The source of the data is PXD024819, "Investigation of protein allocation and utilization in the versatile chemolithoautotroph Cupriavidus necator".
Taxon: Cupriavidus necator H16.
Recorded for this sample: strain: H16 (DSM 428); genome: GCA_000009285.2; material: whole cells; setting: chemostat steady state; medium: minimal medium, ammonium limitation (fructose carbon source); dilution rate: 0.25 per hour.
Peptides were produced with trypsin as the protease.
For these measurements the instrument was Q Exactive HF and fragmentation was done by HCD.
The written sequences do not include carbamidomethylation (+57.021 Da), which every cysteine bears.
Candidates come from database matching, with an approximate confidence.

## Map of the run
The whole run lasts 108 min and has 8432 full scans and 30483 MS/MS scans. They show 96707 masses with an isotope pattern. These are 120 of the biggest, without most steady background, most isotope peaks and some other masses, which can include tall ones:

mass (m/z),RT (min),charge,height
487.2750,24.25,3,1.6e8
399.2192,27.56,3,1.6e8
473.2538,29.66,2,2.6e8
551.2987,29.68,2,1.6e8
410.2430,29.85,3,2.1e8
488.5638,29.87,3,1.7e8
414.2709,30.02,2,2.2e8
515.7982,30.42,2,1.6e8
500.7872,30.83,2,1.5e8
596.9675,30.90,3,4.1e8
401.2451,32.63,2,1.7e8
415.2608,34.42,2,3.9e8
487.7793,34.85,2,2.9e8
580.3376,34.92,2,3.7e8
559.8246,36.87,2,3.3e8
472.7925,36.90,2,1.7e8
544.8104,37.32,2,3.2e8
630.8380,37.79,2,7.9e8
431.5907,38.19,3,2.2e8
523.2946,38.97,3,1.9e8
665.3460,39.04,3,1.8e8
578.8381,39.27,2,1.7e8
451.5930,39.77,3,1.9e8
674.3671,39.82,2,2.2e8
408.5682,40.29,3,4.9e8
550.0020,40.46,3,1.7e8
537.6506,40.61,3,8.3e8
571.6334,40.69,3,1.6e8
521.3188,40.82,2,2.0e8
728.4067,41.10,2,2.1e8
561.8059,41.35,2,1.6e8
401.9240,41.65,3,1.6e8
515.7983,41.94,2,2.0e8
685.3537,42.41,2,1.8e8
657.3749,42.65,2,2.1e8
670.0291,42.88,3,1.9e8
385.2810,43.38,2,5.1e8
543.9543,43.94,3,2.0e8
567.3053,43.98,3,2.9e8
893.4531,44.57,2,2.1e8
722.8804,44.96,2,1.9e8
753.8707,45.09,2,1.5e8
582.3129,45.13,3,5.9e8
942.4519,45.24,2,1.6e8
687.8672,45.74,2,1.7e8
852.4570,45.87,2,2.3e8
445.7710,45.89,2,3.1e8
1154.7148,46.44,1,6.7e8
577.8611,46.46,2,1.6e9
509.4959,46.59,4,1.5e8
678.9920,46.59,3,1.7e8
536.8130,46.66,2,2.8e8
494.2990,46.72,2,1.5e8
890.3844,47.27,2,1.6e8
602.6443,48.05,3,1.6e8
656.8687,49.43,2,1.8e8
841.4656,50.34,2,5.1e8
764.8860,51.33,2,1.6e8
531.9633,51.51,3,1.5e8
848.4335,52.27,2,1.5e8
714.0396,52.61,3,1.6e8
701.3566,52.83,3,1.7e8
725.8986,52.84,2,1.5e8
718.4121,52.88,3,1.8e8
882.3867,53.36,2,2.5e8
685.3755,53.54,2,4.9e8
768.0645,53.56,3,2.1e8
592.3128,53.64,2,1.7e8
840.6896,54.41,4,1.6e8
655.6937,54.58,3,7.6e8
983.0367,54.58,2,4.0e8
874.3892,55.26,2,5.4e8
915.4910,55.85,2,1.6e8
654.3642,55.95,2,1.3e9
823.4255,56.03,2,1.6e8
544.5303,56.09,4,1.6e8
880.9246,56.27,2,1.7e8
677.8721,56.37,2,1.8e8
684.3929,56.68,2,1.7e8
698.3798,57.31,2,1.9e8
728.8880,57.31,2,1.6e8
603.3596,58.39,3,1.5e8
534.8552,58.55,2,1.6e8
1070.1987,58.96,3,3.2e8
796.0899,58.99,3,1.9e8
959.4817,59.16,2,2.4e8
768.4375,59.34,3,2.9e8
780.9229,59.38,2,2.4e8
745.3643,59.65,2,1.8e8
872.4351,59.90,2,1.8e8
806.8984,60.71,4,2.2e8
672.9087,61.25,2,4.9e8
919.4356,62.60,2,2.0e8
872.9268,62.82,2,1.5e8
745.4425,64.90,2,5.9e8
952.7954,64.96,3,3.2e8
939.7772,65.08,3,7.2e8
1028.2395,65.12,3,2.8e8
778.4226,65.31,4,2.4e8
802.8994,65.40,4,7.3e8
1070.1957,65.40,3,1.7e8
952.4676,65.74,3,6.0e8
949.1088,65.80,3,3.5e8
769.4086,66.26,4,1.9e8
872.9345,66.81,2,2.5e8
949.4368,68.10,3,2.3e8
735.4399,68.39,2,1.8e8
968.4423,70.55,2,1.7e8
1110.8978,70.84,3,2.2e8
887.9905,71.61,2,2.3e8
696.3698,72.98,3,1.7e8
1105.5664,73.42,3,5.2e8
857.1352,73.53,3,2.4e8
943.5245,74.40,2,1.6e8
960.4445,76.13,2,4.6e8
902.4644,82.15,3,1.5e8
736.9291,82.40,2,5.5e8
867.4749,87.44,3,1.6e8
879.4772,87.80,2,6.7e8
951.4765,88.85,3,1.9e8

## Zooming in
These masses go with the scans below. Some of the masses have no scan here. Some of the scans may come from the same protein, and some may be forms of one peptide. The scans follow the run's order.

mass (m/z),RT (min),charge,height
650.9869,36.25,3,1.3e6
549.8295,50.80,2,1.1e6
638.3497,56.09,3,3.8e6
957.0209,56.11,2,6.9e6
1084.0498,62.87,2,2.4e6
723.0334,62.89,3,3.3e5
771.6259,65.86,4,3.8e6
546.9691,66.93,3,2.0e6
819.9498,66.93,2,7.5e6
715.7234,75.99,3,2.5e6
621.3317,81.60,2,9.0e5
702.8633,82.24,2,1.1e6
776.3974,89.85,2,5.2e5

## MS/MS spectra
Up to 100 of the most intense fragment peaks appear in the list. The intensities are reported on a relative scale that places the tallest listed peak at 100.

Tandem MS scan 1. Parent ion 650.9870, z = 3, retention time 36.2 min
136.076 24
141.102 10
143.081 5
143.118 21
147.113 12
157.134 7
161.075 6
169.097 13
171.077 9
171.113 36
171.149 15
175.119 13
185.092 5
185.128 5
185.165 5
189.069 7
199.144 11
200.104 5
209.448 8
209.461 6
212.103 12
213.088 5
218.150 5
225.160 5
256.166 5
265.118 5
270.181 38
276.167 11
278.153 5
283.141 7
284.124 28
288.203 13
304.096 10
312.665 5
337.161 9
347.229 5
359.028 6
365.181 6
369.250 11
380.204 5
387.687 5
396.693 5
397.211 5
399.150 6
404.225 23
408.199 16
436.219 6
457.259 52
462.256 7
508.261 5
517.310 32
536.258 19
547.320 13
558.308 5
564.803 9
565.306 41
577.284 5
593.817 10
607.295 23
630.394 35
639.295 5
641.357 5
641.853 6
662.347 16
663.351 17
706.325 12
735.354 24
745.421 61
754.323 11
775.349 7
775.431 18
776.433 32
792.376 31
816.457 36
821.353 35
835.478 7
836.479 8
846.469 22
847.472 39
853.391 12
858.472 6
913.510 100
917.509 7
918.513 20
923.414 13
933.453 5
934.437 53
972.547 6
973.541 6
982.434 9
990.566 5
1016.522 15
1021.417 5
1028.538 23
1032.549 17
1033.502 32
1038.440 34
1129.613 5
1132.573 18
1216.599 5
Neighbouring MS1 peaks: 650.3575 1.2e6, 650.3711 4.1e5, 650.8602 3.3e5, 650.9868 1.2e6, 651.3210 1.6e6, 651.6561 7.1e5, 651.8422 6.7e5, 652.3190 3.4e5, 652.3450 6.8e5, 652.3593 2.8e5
Sequence: GAAHAQAQGMDPADLIQTR
Match probability: 0.99
Runners-up: none close
From: DUF1993 domain-containing protein (H16_A1926, Q0KAE4)
Matched peaks: {"y1": 175.119, "y2": 276.167, "y3": 404.225, "y4": 517.310, "y5": 630.394, "y6": 745.421, "y7": 816.457, "y8": 913.510, "y8++": 457.259, "y9": 1028.538, "y11": 1216.599, "b3": 200.104, "b4": 337.161, "b5": 408.199, "b6": 536.258, "b7": 607.295, "b8": 735.354, "b9": 792.376, "b9++": 396.693, "b10": 923.414, "b11": 1038.440, "b9-NH3": 775.349, "b9-H2O++": 387.687, "b11-NH3": 1021.417, "a5": 380.204, "a6": 508.261, "DPA internal": 284.124, "GMD internal": 304.096, "PADL internal": 397.211, "DPAD internal": 399.150}
Probable second peptide in the scan: LGPNAALDGTITR [z=2] - b2 171.113, y5 547.320, y6 662.347, y7 775.431, y8 846.469, y9 917.509

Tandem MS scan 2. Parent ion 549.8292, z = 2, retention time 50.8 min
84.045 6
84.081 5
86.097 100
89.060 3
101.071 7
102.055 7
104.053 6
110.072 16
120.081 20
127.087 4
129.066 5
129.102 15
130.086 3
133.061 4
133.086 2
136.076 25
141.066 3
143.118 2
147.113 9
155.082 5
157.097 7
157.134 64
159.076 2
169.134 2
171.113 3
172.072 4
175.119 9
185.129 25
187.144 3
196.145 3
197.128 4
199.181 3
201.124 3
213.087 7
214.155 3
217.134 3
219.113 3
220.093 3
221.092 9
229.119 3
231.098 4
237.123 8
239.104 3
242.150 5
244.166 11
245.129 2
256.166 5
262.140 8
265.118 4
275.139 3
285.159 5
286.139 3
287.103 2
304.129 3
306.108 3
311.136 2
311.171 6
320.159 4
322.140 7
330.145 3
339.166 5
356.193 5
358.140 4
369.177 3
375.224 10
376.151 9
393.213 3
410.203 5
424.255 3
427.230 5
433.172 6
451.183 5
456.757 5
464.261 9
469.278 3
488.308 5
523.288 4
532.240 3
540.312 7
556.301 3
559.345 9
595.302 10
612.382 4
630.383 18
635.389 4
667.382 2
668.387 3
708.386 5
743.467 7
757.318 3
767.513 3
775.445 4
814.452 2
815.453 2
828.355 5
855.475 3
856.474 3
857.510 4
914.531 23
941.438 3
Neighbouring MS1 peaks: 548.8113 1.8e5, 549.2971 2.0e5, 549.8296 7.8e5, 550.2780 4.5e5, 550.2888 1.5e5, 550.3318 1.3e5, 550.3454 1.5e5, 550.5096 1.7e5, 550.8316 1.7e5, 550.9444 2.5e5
Sequence: ALGNLAAILDK
Match probability: 0.99
Runners-up: none close
From: DUF1993 domain-containing protein (H16_A1926, Q0KAE4)
Matched peaks: {"y1": 147.113, "y2": 262.140, "y3": 375.224, "y4": 488.308, "y5": 559.345, "y6": 630.383, "y7": 743.467, "y8": 857.510, "y9": 914.531, "b2": 185.129, "b3": 242.150, "b4": 356.193, "b5": 469.278, "b6": 540.312, "y1-H2O": 129.102, "y1-NH3": 130.086, "b4-NH3": 339.166, "b6-NH3": 523.288, "a2": 157.134, "a3": 214.155, "LG-CO internal": 143.118, "LG internal": 171.113, "GN internal": 172.072, "LD-CO internal": 201.124, "LD internal": 229.119, "LAA internal": 256.166, "LGN internal": 285.159, "imm. K-NH3": 84.081, "imm. L/I": 86.097}

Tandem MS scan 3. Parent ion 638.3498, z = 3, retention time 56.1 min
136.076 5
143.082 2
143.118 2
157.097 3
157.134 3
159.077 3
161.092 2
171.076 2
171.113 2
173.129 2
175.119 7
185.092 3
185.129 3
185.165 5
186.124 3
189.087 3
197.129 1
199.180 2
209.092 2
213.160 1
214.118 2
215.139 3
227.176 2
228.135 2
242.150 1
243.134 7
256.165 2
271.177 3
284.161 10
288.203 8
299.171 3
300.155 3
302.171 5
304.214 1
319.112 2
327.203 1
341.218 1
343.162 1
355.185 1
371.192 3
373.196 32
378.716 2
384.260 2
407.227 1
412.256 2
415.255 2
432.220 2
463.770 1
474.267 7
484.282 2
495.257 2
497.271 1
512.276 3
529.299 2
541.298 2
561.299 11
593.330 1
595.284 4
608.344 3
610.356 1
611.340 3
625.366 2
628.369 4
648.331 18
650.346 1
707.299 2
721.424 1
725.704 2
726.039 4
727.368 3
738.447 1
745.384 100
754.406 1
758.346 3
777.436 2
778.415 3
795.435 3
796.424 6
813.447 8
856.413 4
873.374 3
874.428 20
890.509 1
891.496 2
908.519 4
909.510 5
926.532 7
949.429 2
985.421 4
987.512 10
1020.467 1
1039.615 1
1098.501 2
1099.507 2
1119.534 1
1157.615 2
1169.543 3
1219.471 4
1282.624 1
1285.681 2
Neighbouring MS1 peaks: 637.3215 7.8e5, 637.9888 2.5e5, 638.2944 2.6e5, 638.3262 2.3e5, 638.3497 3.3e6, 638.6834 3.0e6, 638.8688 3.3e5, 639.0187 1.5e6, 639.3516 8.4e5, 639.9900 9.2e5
Sequence: STLLNVGAGLLEPSSGEIR
Match probability: 0.99
Runners-up: none close
From: ABC transporter ATP-binding protein (H16_A2382, Q0K944)
Matched peaks: {"y1": 175.119, "y2": 288.203, "y4": 474.267, "y5": 561.299, "y6": 648.331, "y7": 745.384, "y7++": 373.196, "y8": 874.428, "y9": 987.512, "y11": 1157.615, "y13": 1285.681, "b2": 189.087, "b3": 302.171, "b4": 415.255, "b5": 529.299, "b6": 628.369, "b9": 813.447, "b10": 926.532, "b11": 1039.615, "y2-NH3": 271.177, "y7-H2O": 727.368, "y8-H2O": 856.413, "b2-H2O": 171.076, "b3-H2O": 284.161, "b5-NH3": 512.276, "b6-H2O": 610.356, "b6-NH3": 611.340, "b9-H2O": 795.435, "b9-NH3": 796.424, "b10-H2O": 908.519, "b10-NH3": 909.510, "a2": 161.092, "GL-CO internal": 143.118, "VG internal": 157.097, "GL internal": 171.113, "PS internal": 185.092, "NV-CO internal": 186.124, "TL-H2O internal": 197.129, "LL-CO internal": 199.180, "NV internal": 214.118, "TL internal": 215.139, "LL internal": 227.176, "LN internal": 228.135, "AGL internal": 242.150, "LE internal": 243.134, "GAGL internal": 299.171, "GEI internal": 300.155, "LNV internal": 327.203, "LLN internal": 341.218}

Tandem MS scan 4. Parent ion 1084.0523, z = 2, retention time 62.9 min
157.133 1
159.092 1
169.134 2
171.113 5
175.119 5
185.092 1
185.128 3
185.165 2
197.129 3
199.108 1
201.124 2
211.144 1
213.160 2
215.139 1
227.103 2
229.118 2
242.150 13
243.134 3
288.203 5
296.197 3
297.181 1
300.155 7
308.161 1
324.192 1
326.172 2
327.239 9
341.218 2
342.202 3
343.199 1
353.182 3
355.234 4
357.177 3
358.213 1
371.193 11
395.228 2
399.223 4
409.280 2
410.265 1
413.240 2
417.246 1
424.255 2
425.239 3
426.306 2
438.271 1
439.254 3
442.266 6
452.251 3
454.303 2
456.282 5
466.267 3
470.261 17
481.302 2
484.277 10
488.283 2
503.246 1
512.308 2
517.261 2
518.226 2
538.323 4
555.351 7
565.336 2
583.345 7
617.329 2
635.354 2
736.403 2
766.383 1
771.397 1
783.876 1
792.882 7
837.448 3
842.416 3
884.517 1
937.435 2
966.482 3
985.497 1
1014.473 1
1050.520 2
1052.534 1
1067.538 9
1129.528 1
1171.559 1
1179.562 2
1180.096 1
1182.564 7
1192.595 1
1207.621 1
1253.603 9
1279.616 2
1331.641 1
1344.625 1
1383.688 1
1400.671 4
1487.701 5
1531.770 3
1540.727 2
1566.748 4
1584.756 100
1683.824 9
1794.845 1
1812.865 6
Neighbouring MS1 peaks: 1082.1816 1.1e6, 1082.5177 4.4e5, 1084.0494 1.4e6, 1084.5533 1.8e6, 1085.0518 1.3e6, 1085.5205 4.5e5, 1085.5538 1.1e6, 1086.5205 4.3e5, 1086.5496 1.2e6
Sequence: LAGIEVPSFADTETTFAELR
Match probability: 0.99
Runners-up: none close
From: DUF1993 domain-containing protein (H16_A1926, Q0KAE4)
Matched peaks: {"y1": 175.119, "y2": 288.203, "y3": 417.246, "y4": 488.283, "y5": 635.354, "y6": 736.403, "y7": 837.448, "y8": 966.482, "y9": 1067.538, "y10": 1182.564, "y11": 1253.603, "y12": 1400.671, "y13": 1487.701, "y14": 1584.756, "y14++": 792.882, "y15": 1683.824, "y15++": 842.416, "y16": 1812.865, "b2": 185.128, "b3": 242.150, "b4": 355.234, "b5": 484.277, "b6": 583.345, "y9-NH3": 1050.520, "y14-H2O": 1566.748, "y14-H2O++": 783.876, "y16-H2O": 1794.845, "b5-H2O": 466.267, "b6-H2O": 565.336, "a2": 157.133, "a4": 327.239, "a5": 456.282, "a6": 555.351, "VP-CO internal": 169.134, "GI internal": 171.113, "PS internal": 185.092, "VP internal": 197.129, "EV-CO internal": 201.124, "IE-CO internal": 215.139, "EV internal": 229.118, "IE internal": 243.134, "GIE internal": 300.155, "EVP-H2O internal": 308.161, "IEV-H2O internal": 324.192, "EVP internal": 326.172, "IEV internal": 342.202, "AGIE internal": 371.193, "GIEV internal": 399.223, "IEVP internal": 439.254, "PSFAD internal": 518.226}

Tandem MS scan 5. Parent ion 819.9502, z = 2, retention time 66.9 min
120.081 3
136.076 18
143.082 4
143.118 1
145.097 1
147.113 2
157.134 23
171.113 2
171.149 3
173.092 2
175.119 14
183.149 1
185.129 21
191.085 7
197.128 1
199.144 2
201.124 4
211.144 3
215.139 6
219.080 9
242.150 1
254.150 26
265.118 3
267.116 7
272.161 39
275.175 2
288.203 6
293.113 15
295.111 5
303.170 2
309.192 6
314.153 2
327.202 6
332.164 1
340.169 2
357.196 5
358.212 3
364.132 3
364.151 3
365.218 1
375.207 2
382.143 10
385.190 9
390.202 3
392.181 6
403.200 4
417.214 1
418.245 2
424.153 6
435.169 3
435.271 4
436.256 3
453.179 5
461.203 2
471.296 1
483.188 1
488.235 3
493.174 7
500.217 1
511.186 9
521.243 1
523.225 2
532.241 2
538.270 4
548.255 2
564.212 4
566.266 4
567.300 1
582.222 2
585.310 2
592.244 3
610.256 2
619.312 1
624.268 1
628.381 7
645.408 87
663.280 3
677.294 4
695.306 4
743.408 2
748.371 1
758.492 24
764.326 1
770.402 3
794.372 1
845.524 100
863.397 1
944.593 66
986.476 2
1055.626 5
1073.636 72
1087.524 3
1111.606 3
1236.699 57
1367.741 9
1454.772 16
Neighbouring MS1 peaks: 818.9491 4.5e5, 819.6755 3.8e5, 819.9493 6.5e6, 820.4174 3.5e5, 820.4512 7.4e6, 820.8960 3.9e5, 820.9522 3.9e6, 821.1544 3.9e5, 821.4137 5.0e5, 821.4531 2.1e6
Sequence: ALSMYEVSIPLFIR
Match probability: 0.99
Runners-up: none close
From: DUF1993 domain-containing protein (H16_A1926, Q0KAE4)
Matched peaks: {"y1": 175.119, "y2": 288.203, "y3": 435.271, "y5": 645.408, "y6": 758.492, "y7": 845.524, "y8": 944.593, "y9": 1073.636, "y10": 1236.699, "y11": 1367.741, "y12": 1454.772, "b2": 185.129, "b3": 272.161, "b4": 403.200, "b5": 566.266, "b6": 695.306, "b7": 794.372, "y3-NH3": 418.245, "y5-NH3": 628.381, "y9-H2O": 1055.626, "b3-H2O": 254.150, "b4-H2O": 385.190, "b5-H2O": 548.255, "b6-H2O": 677.294, "b8-H2O": 863.397, "a2": 157.134, "a4": 375.207, "a5": 538.270, "IP-CO internal": 183.149, "SM-CO internal": 191.085, "LS internal": 201.124, "IP internal": 211.144, "SM internal": 219.080, "YE-CO internal": 265.118, "MY-CO internal": 267.116, "YE internal": 293.113, "MY internal": 295.111, "LSM-H2O internal": 314.153, "LSM internal": 332.164, "PLF internal": 358.212, "SMY-H2O internal": 364.132, "SMY internal": 382.143, "YEV internal": 392.181, "MYE internal": 424.153, "IPLF internal": 471.296, "SMYE internal": 511.186, "MYEV internal": 523.225, "imm. F": 120.081, "imm. Y": 136.076}

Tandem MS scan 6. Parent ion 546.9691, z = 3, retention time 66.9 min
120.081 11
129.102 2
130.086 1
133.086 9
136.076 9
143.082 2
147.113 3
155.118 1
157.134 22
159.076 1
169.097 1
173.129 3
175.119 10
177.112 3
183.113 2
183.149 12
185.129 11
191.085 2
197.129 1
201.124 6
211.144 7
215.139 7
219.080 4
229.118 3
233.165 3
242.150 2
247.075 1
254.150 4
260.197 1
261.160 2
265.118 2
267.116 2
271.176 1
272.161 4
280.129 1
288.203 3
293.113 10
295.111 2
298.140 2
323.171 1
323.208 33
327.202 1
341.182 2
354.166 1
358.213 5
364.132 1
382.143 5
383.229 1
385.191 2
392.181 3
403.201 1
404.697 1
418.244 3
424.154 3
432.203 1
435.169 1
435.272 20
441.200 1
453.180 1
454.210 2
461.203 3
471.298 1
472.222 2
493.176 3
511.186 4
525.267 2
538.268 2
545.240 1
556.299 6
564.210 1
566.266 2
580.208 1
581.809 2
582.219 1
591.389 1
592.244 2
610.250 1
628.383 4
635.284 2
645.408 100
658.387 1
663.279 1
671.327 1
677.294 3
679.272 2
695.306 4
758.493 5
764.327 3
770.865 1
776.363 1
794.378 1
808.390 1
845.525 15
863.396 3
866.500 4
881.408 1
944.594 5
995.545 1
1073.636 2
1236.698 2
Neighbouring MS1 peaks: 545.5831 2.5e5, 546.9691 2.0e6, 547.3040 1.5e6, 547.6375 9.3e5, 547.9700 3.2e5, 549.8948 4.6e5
Same neutral mass as scan 5, at another charge and at about the same time. Recurring here: scan 5's y2, y3, y5, y6, y7, y8, y9 and y10.
Sequence: ALSMYEVSIPLFIR
Match probability: 0.99
Runners-up: none close
From: DUF1993 domain-containing protein (H16_A1926, Q0KAE4)
Matched peaks: {"y1": 175.119, "y2": 288.203, "y3": 435.272, "y5": 645.408, "y5++": 323.208, "y6": 758.493, "y7": 845.525, "y8": 944.594, "y9": 1073.636, "y10": 1236.698, "b2": 185.129, "b3": 272.161, "b4": 403.201, "b5": 566.266, "b6": 695.306, "b7": 794.378, "b8": 881.408, "y2-NH3": 271.176, "y3-NH3": 418.244, "y5-NH3": 628.383, "b3-H2O": 254.150, "b4-H2O": 385.191, "b6-H2O": 677.294, "b7-H2O": 776.363, "b8-H2O": 863.396, "a2": 157.134, "a5": 538.268, "LS-CO internal": 173.129, "LS-H2O internal": 183.113, "IP-CO internal": 183.149, "SM-CO internal": 191.085, "LS internal": 201.124, "IP internal": 211.144, "SM internal": 219.080, "EV internal": 229.118, "LF-CO internal": 233.165, "LF internal": 261.160, "YE-CO internal": 265.118, "MY-CO internal": 267.116, "YE internal": 293.113, "MY internal": 295.111, "PLF internal": 358.213, "SMY-H2O internal": 364.132, "SMY internal": 382.143, "YEV internal": 392.181, "MYE internal": 424.154, "IPLF internal": 471.298, "SMYE internal": 511.186, "imm. F": 120.081, "imm. Y": 136.076}

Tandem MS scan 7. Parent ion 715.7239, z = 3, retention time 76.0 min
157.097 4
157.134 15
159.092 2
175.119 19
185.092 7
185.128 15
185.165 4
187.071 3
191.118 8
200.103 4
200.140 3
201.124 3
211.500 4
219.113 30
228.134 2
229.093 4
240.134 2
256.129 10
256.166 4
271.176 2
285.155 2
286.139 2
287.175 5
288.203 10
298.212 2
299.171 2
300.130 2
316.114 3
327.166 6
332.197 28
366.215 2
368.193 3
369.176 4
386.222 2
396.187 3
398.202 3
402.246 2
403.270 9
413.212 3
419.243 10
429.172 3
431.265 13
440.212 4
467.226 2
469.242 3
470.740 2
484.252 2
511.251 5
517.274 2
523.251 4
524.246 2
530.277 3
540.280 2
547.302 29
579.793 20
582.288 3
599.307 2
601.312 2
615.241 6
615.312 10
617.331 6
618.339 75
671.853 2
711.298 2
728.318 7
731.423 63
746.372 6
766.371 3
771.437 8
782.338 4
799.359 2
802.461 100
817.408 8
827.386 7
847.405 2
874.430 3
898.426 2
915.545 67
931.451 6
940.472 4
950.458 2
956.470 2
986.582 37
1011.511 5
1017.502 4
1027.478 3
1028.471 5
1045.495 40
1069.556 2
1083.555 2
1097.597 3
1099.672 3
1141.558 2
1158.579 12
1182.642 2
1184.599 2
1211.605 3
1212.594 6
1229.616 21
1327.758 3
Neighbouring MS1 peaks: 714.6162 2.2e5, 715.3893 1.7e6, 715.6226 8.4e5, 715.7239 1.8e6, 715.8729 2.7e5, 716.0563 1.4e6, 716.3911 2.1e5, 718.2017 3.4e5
Sequence: FALVGEEAGGNLAIALAQMLR isolated at M+1
Match probability: 0.99
Runners-up: none close
From: Alpha/beta hydrolase (H16_B1112, Q0K271)
Matched peaks: {"y1": 175.119, "y2": 288.203, "y3": 419.243, "y4": 547.302, "y5": 618.339, "y6": 731.423, "y6++": 366.215, "y7": 802.461, "y8": 915.545, "y9": 986.582, "y10": 1099.672, "y13": 1327.758, "b2": 219.113, "b3": 332.197, "b4": 431.265, "b6": 617.331, "b7": 746.372, "b8": 817.408, "b9": 874.430, "b10": 931.451, "b11": 1045.495, "b12": 1158.579, "b13": 1229.616, "y2-NH3": 271.176, "y4-NH3": 530.277, "y5-NH3": 601.312, "b11-H2O": 1027.478, "b11-NH3": 1028.471, "b12-NH3": 1141.558, "b13-H2O": 1211.605, "b13-NH3": 1212.594, "a2": 191.118, "a4": 403.270, "a11": 1017.502, "VG internal": 157.097, "AL-CO internal": 157.134, "AL internal": 185.128, "GE internal": 187.071, "AQ internal": 200.103, "NL-CO internal": 200.140, "NL internal": 228.134, "GGN internal": 229.093, "AIA internal": 256.166, "GNL internal": 285.155, "VGE internal": 286.139, "LAI internal": 298.212, "NLA internal": 299.171, "AGGN internal": 300.130, "GEE internal": 316.114}

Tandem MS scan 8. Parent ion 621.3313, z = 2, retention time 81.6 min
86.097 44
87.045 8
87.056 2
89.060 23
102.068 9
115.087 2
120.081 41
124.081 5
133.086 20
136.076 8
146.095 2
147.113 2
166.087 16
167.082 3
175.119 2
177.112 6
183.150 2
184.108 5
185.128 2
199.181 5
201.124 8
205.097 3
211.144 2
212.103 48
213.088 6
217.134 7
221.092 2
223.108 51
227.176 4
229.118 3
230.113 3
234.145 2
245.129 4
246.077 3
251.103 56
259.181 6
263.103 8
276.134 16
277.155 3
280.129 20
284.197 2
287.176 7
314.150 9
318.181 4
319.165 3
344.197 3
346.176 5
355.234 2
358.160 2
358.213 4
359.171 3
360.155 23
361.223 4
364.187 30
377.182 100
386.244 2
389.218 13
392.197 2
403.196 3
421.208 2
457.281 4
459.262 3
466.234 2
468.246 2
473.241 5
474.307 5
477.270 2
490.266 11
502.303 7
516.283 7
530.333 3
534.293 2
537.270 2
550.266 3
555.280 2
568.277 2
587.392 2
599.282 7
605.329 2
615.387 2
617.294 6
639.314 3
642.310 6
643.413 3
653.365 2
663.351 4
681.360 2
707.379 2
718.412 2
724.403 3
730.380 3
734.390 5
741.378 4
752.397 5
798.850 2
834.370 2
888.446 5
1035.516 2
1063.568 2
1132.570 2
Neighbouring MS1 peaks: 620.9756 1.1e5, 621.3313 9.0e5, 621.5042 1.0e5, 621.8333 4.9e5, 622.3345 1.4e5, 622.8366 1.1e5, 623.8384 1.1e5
Sequence: SYLLGFALPNF
Match probability: 0.99
Runners-up: none close
From: DUF1993 domain-containing protein (H16_A1926, Q0KAE4)
Matched peaks: {"y1": 166.087, "y2": 280.129, "y3": 377.182, "y4": 490.266, "b2": 251.103, "b3": 364.187, "b4": 477.270, "b5": 534.293, "b6": 681.360, "b7": 752.397, "y2-NH3": 263.103, "y3-H2O": 359.171, "y3-NH3": 360.155, "y4-NH3": 473.241, "b3-H2O": 346.176, "b4-H2O": 459.262, "b5-H2O": 516.283, "b6-H2O": 663.351, "b7-H2O": 734.390, "a2": 223.108, "a6": 653.365, "a7": 724.403, "LP-CO internal": 183.150, "PN-CO internal": 184.108, "AL internal": 185.128, "LL-CO internal": 199.181, "GF internal": 205.097, "LP internal": 211.144, "PN internal": 212.103, "LL internal": 227.176, "GFA internal": 276.134, "YL internal": 277.155, "LLG internal": 284.197, "LGF internal": 318.181, "LGFA internal": 389.218, "imm. L/I": 86.097, "imm. N": 87.056, "imm. F": 120.081, "imm. Y": 136.076}

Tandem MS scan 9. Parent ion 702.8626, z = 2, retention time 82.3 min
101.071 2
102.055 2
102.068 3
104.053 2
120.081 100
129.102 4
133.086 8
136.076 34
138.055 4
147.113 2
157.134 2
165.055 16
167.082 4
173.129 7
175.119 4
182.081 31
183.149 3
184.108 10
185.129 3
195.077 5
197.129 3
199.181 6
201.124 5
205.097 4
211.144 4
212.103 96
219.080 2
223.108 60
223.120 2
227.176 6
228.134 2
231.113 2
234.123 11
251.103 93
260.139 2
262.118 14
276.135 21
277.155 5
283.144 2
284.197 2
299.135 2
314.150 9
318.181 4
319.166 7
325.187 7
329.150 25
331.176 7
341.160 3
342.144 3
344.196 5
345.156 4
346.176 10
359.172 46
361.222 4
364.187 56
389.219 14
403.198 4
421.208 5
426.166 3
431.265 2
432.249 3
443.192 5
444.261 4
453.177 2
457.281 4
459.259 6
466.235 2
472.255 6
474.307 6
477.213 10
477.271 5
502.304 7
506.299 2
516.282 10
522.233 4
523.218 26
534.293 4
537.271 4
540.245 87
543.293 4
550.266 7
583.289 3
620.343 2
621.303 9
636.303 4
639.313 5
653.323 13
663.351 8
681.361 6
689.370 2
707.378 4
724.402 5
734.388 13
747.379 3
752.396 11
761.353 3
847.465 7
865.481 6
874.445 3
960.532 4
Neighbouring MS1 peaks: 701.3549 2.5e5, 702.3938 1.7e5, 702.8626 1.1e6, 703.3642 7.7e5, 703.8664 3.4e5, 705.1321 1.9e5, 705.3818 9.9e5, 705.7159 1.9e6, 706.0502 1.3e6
Relative to scan 8, this peptide measures about 163.06 Da heavier. Recurring here: scan 8's b2, b3, b4, b5, b6 and b7. Shifted by that mass: scan 8's y1 to 329.150 (y2 here), y2 to 443.192 (y3 here), y3 to 540.245 (y4 here), y4 to 653.323 (y5 here).
Sequence: SYLLGFALPNFY
Match probability: 0.99
Runners-up: none close
From: DUF1993 domain-containing protein (H16_A1926, Q0KAE4)
Matched peaks: {"y1": 182.081, "y2": 329.150, "y3": 443.192, "y4": 540.245, "y5": 653.323, "b2": 251.103, "b3": 364.187, "b4": 477.271, "b5": 534.293, "b6": 681.361, "b7": 752.396, "b8": 865.481, "y3-NH3": 426.166, "y4-H2O": 522.233, "y4-NH3": 523.218, "y5-NH3": 636.303, "b3-H2O": 346.176, "b4-H2O": 459.259, "b5-H2O": 516.282, "b6-H2O": 663.351, "b7-H2O": 734.388, "b8-H2O": 847.465, "a2": 223.108, "a5": 506.299, "a7": 724.402, "AL-CO internal": 157.134, "LP-CO internal": 183.149, "PN-CO internal": 184.108, "AL internal": 185.129, "LL-CO internal": 199.181, "GF internal": 205.097, "LP internal": 211.144, "PN internal": 212.103, "LL internal": 227.176, "NF-CO internal": 234.123, "NF internal": 262.118, "GFA internal": 276.135, "YL internal": 277.155, "LLG internal": 284.197, "LGF internal": 318.181, "LPN internal": 325.187, "PNF internal": 359.172, "LGFA internal": 389.219, "LLGF internal": 431.265, "LPNF internal": 472.255, "imm. F": 120.081, "imm. Y": 136.076}

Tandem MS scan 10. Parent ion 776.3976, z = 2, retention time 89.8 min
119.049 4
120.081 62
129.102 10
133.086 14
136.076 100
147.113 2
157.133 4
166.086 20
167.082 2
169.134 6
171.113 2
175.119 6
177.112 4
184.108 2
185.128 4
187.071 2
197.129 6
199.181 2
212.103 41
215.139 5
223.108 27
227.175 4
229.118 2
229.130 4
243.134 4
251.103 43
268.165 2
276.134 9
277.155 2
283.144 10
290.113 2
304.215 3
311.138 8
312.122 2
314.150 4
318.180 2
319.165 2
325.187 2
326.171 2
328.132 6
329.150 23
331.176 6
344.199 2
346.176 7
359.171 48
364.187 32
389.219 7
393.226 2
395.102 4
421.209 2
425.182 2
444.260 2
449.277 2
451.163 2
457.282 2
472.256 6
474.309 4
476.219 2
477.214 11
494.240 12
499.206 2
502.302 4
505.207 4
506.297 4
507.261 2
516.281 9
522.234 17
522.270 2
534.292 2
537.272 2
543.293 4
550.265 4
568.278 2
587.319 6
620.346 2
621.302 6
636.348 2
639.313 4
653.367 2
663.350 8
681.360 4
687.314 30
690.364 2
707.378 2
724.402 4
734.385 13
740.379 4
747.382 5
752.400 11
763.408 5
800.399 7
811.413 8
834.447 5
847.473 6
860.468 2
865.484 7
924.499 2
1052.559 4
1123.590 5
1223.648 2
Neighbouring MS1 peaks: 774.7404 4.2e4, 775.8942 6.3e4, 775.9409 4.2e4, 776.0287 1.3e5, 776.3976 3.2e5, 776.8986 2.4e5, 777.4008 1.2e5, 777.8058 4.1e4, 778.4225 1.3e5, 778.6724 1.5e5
Relative to scan 9, this peptide measures about 147.07 Da heavier. Shared peaks include that scan's b2, b3, b5, b6, b7 and b8. Shifted by that mass: scan 9's y1 to 329.150 (y2 here), y2 to 476.219 (y3 here), y4 to 687.314 (y5 here), y5 to 800.399 (y6 here).
Sequence: SYLLGFALPNFYF
Match probability: 0.99
Runners-up: none close
From: DUF1993 domain-containing protein (H16_A1926, Q0KAE4)
Matched peaks: {"y1": 166.086, "y2": 329.150, "y3": 476.219, "y5": 687.314, "y6": 800.399, "b2": 251.103, "b3": 364.187, "b5": 534.292, "b6": 681.360, "b7": 752.400, "b8": 865.484, "b11": 1223.648, "y2-H2O": 311.138, "b3-H2O": 346.176, "b5-H2O": 516.281, "b6-H2O": 663.350, "b7-H2O": 734.385, "b8-H2O": 847.473, "a2": 223.108, "a5": 506.297, "a6": 653.367, "a7": 724.402, "AL-CO internal": 157.133, "LG internal": 171.113, "PN-CO internal": 184.108, "AL internal": 185.128, "LL-CO internal": 199.181, "PN internal": 212.103, "LL internal": 227.175, "GFA internal": 276.134, "YL internal": 277.155, "LGF internal": 318.180, "LPN internal": 325.187, "PNF internal": 359.171, "LGFA internal": 389.219, "NFY internal": 425.182, "LPNF internal": 472.256, "PNFY internal": 522.234, "imm. F": 120.081, "imm. Y": 136.076}

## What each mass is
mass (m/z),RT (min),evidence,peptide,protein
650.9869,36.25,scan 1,GAAHAQAQGMDPADLIQTR,DUF1993 domain-containing protein (Q0KAE4)
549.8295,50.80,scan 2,ALGNLAAILDK,DUF1993 domain-containing protein (Q0KAE4)
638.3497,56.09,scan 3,STLLNVGAGLLEPSSGEIR,ABC transporter ATP-binding protein (Q0K944)
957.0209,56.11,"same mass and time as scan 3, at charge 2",STLLNVGAGLLEPSSGEIR,ABC transporter ATP-binding protein (Q0K944)
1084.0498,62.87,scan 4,LAGIEVPSFADTETTFAELR,DUF1993 domain-containing protein (Q0KAE4)
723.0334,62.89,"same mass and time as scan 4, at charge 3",LAGIEVPSFADTETTFAELR,DUF1993 domain-containing protein (Q0KAE4)
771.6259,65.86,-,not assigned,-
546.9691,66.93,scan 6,ALSMYEVSIPLFIR,DUF1993 domain-containing protein (Q0KAE4)
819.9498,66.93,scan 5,ALSMYEVSIPLFIR,DUF1993 domain-containing protein (Q0KAE4)
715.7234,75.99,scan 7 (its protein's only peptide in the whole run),FALVGEEAGGNLAIALAQMLR isolated at M+1,Alpha/beta hydrolase (Q0K271) (rests on one peptide)
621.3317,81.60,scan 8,SYLLGFALPNF,DUF1993 domain-containing protein (Q0KAE4)
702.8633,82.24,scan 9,SYLLGFALPNFY,DUF1993 domain-containing protein (Q0KAE4)
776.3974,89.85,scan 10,SYLLGFALPNFYF,DUF1993 domain-containing protein (Q0KAE4)

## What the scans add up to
- Scans 1, 2, 4, 5, 6, 8, 9 and 10: 7 peptides of DUF1993 domain-containing protein (H16_A1926, Q0KAE4). These scans cover residues 2-45, 71-90 and 131-143 of its 168 residues.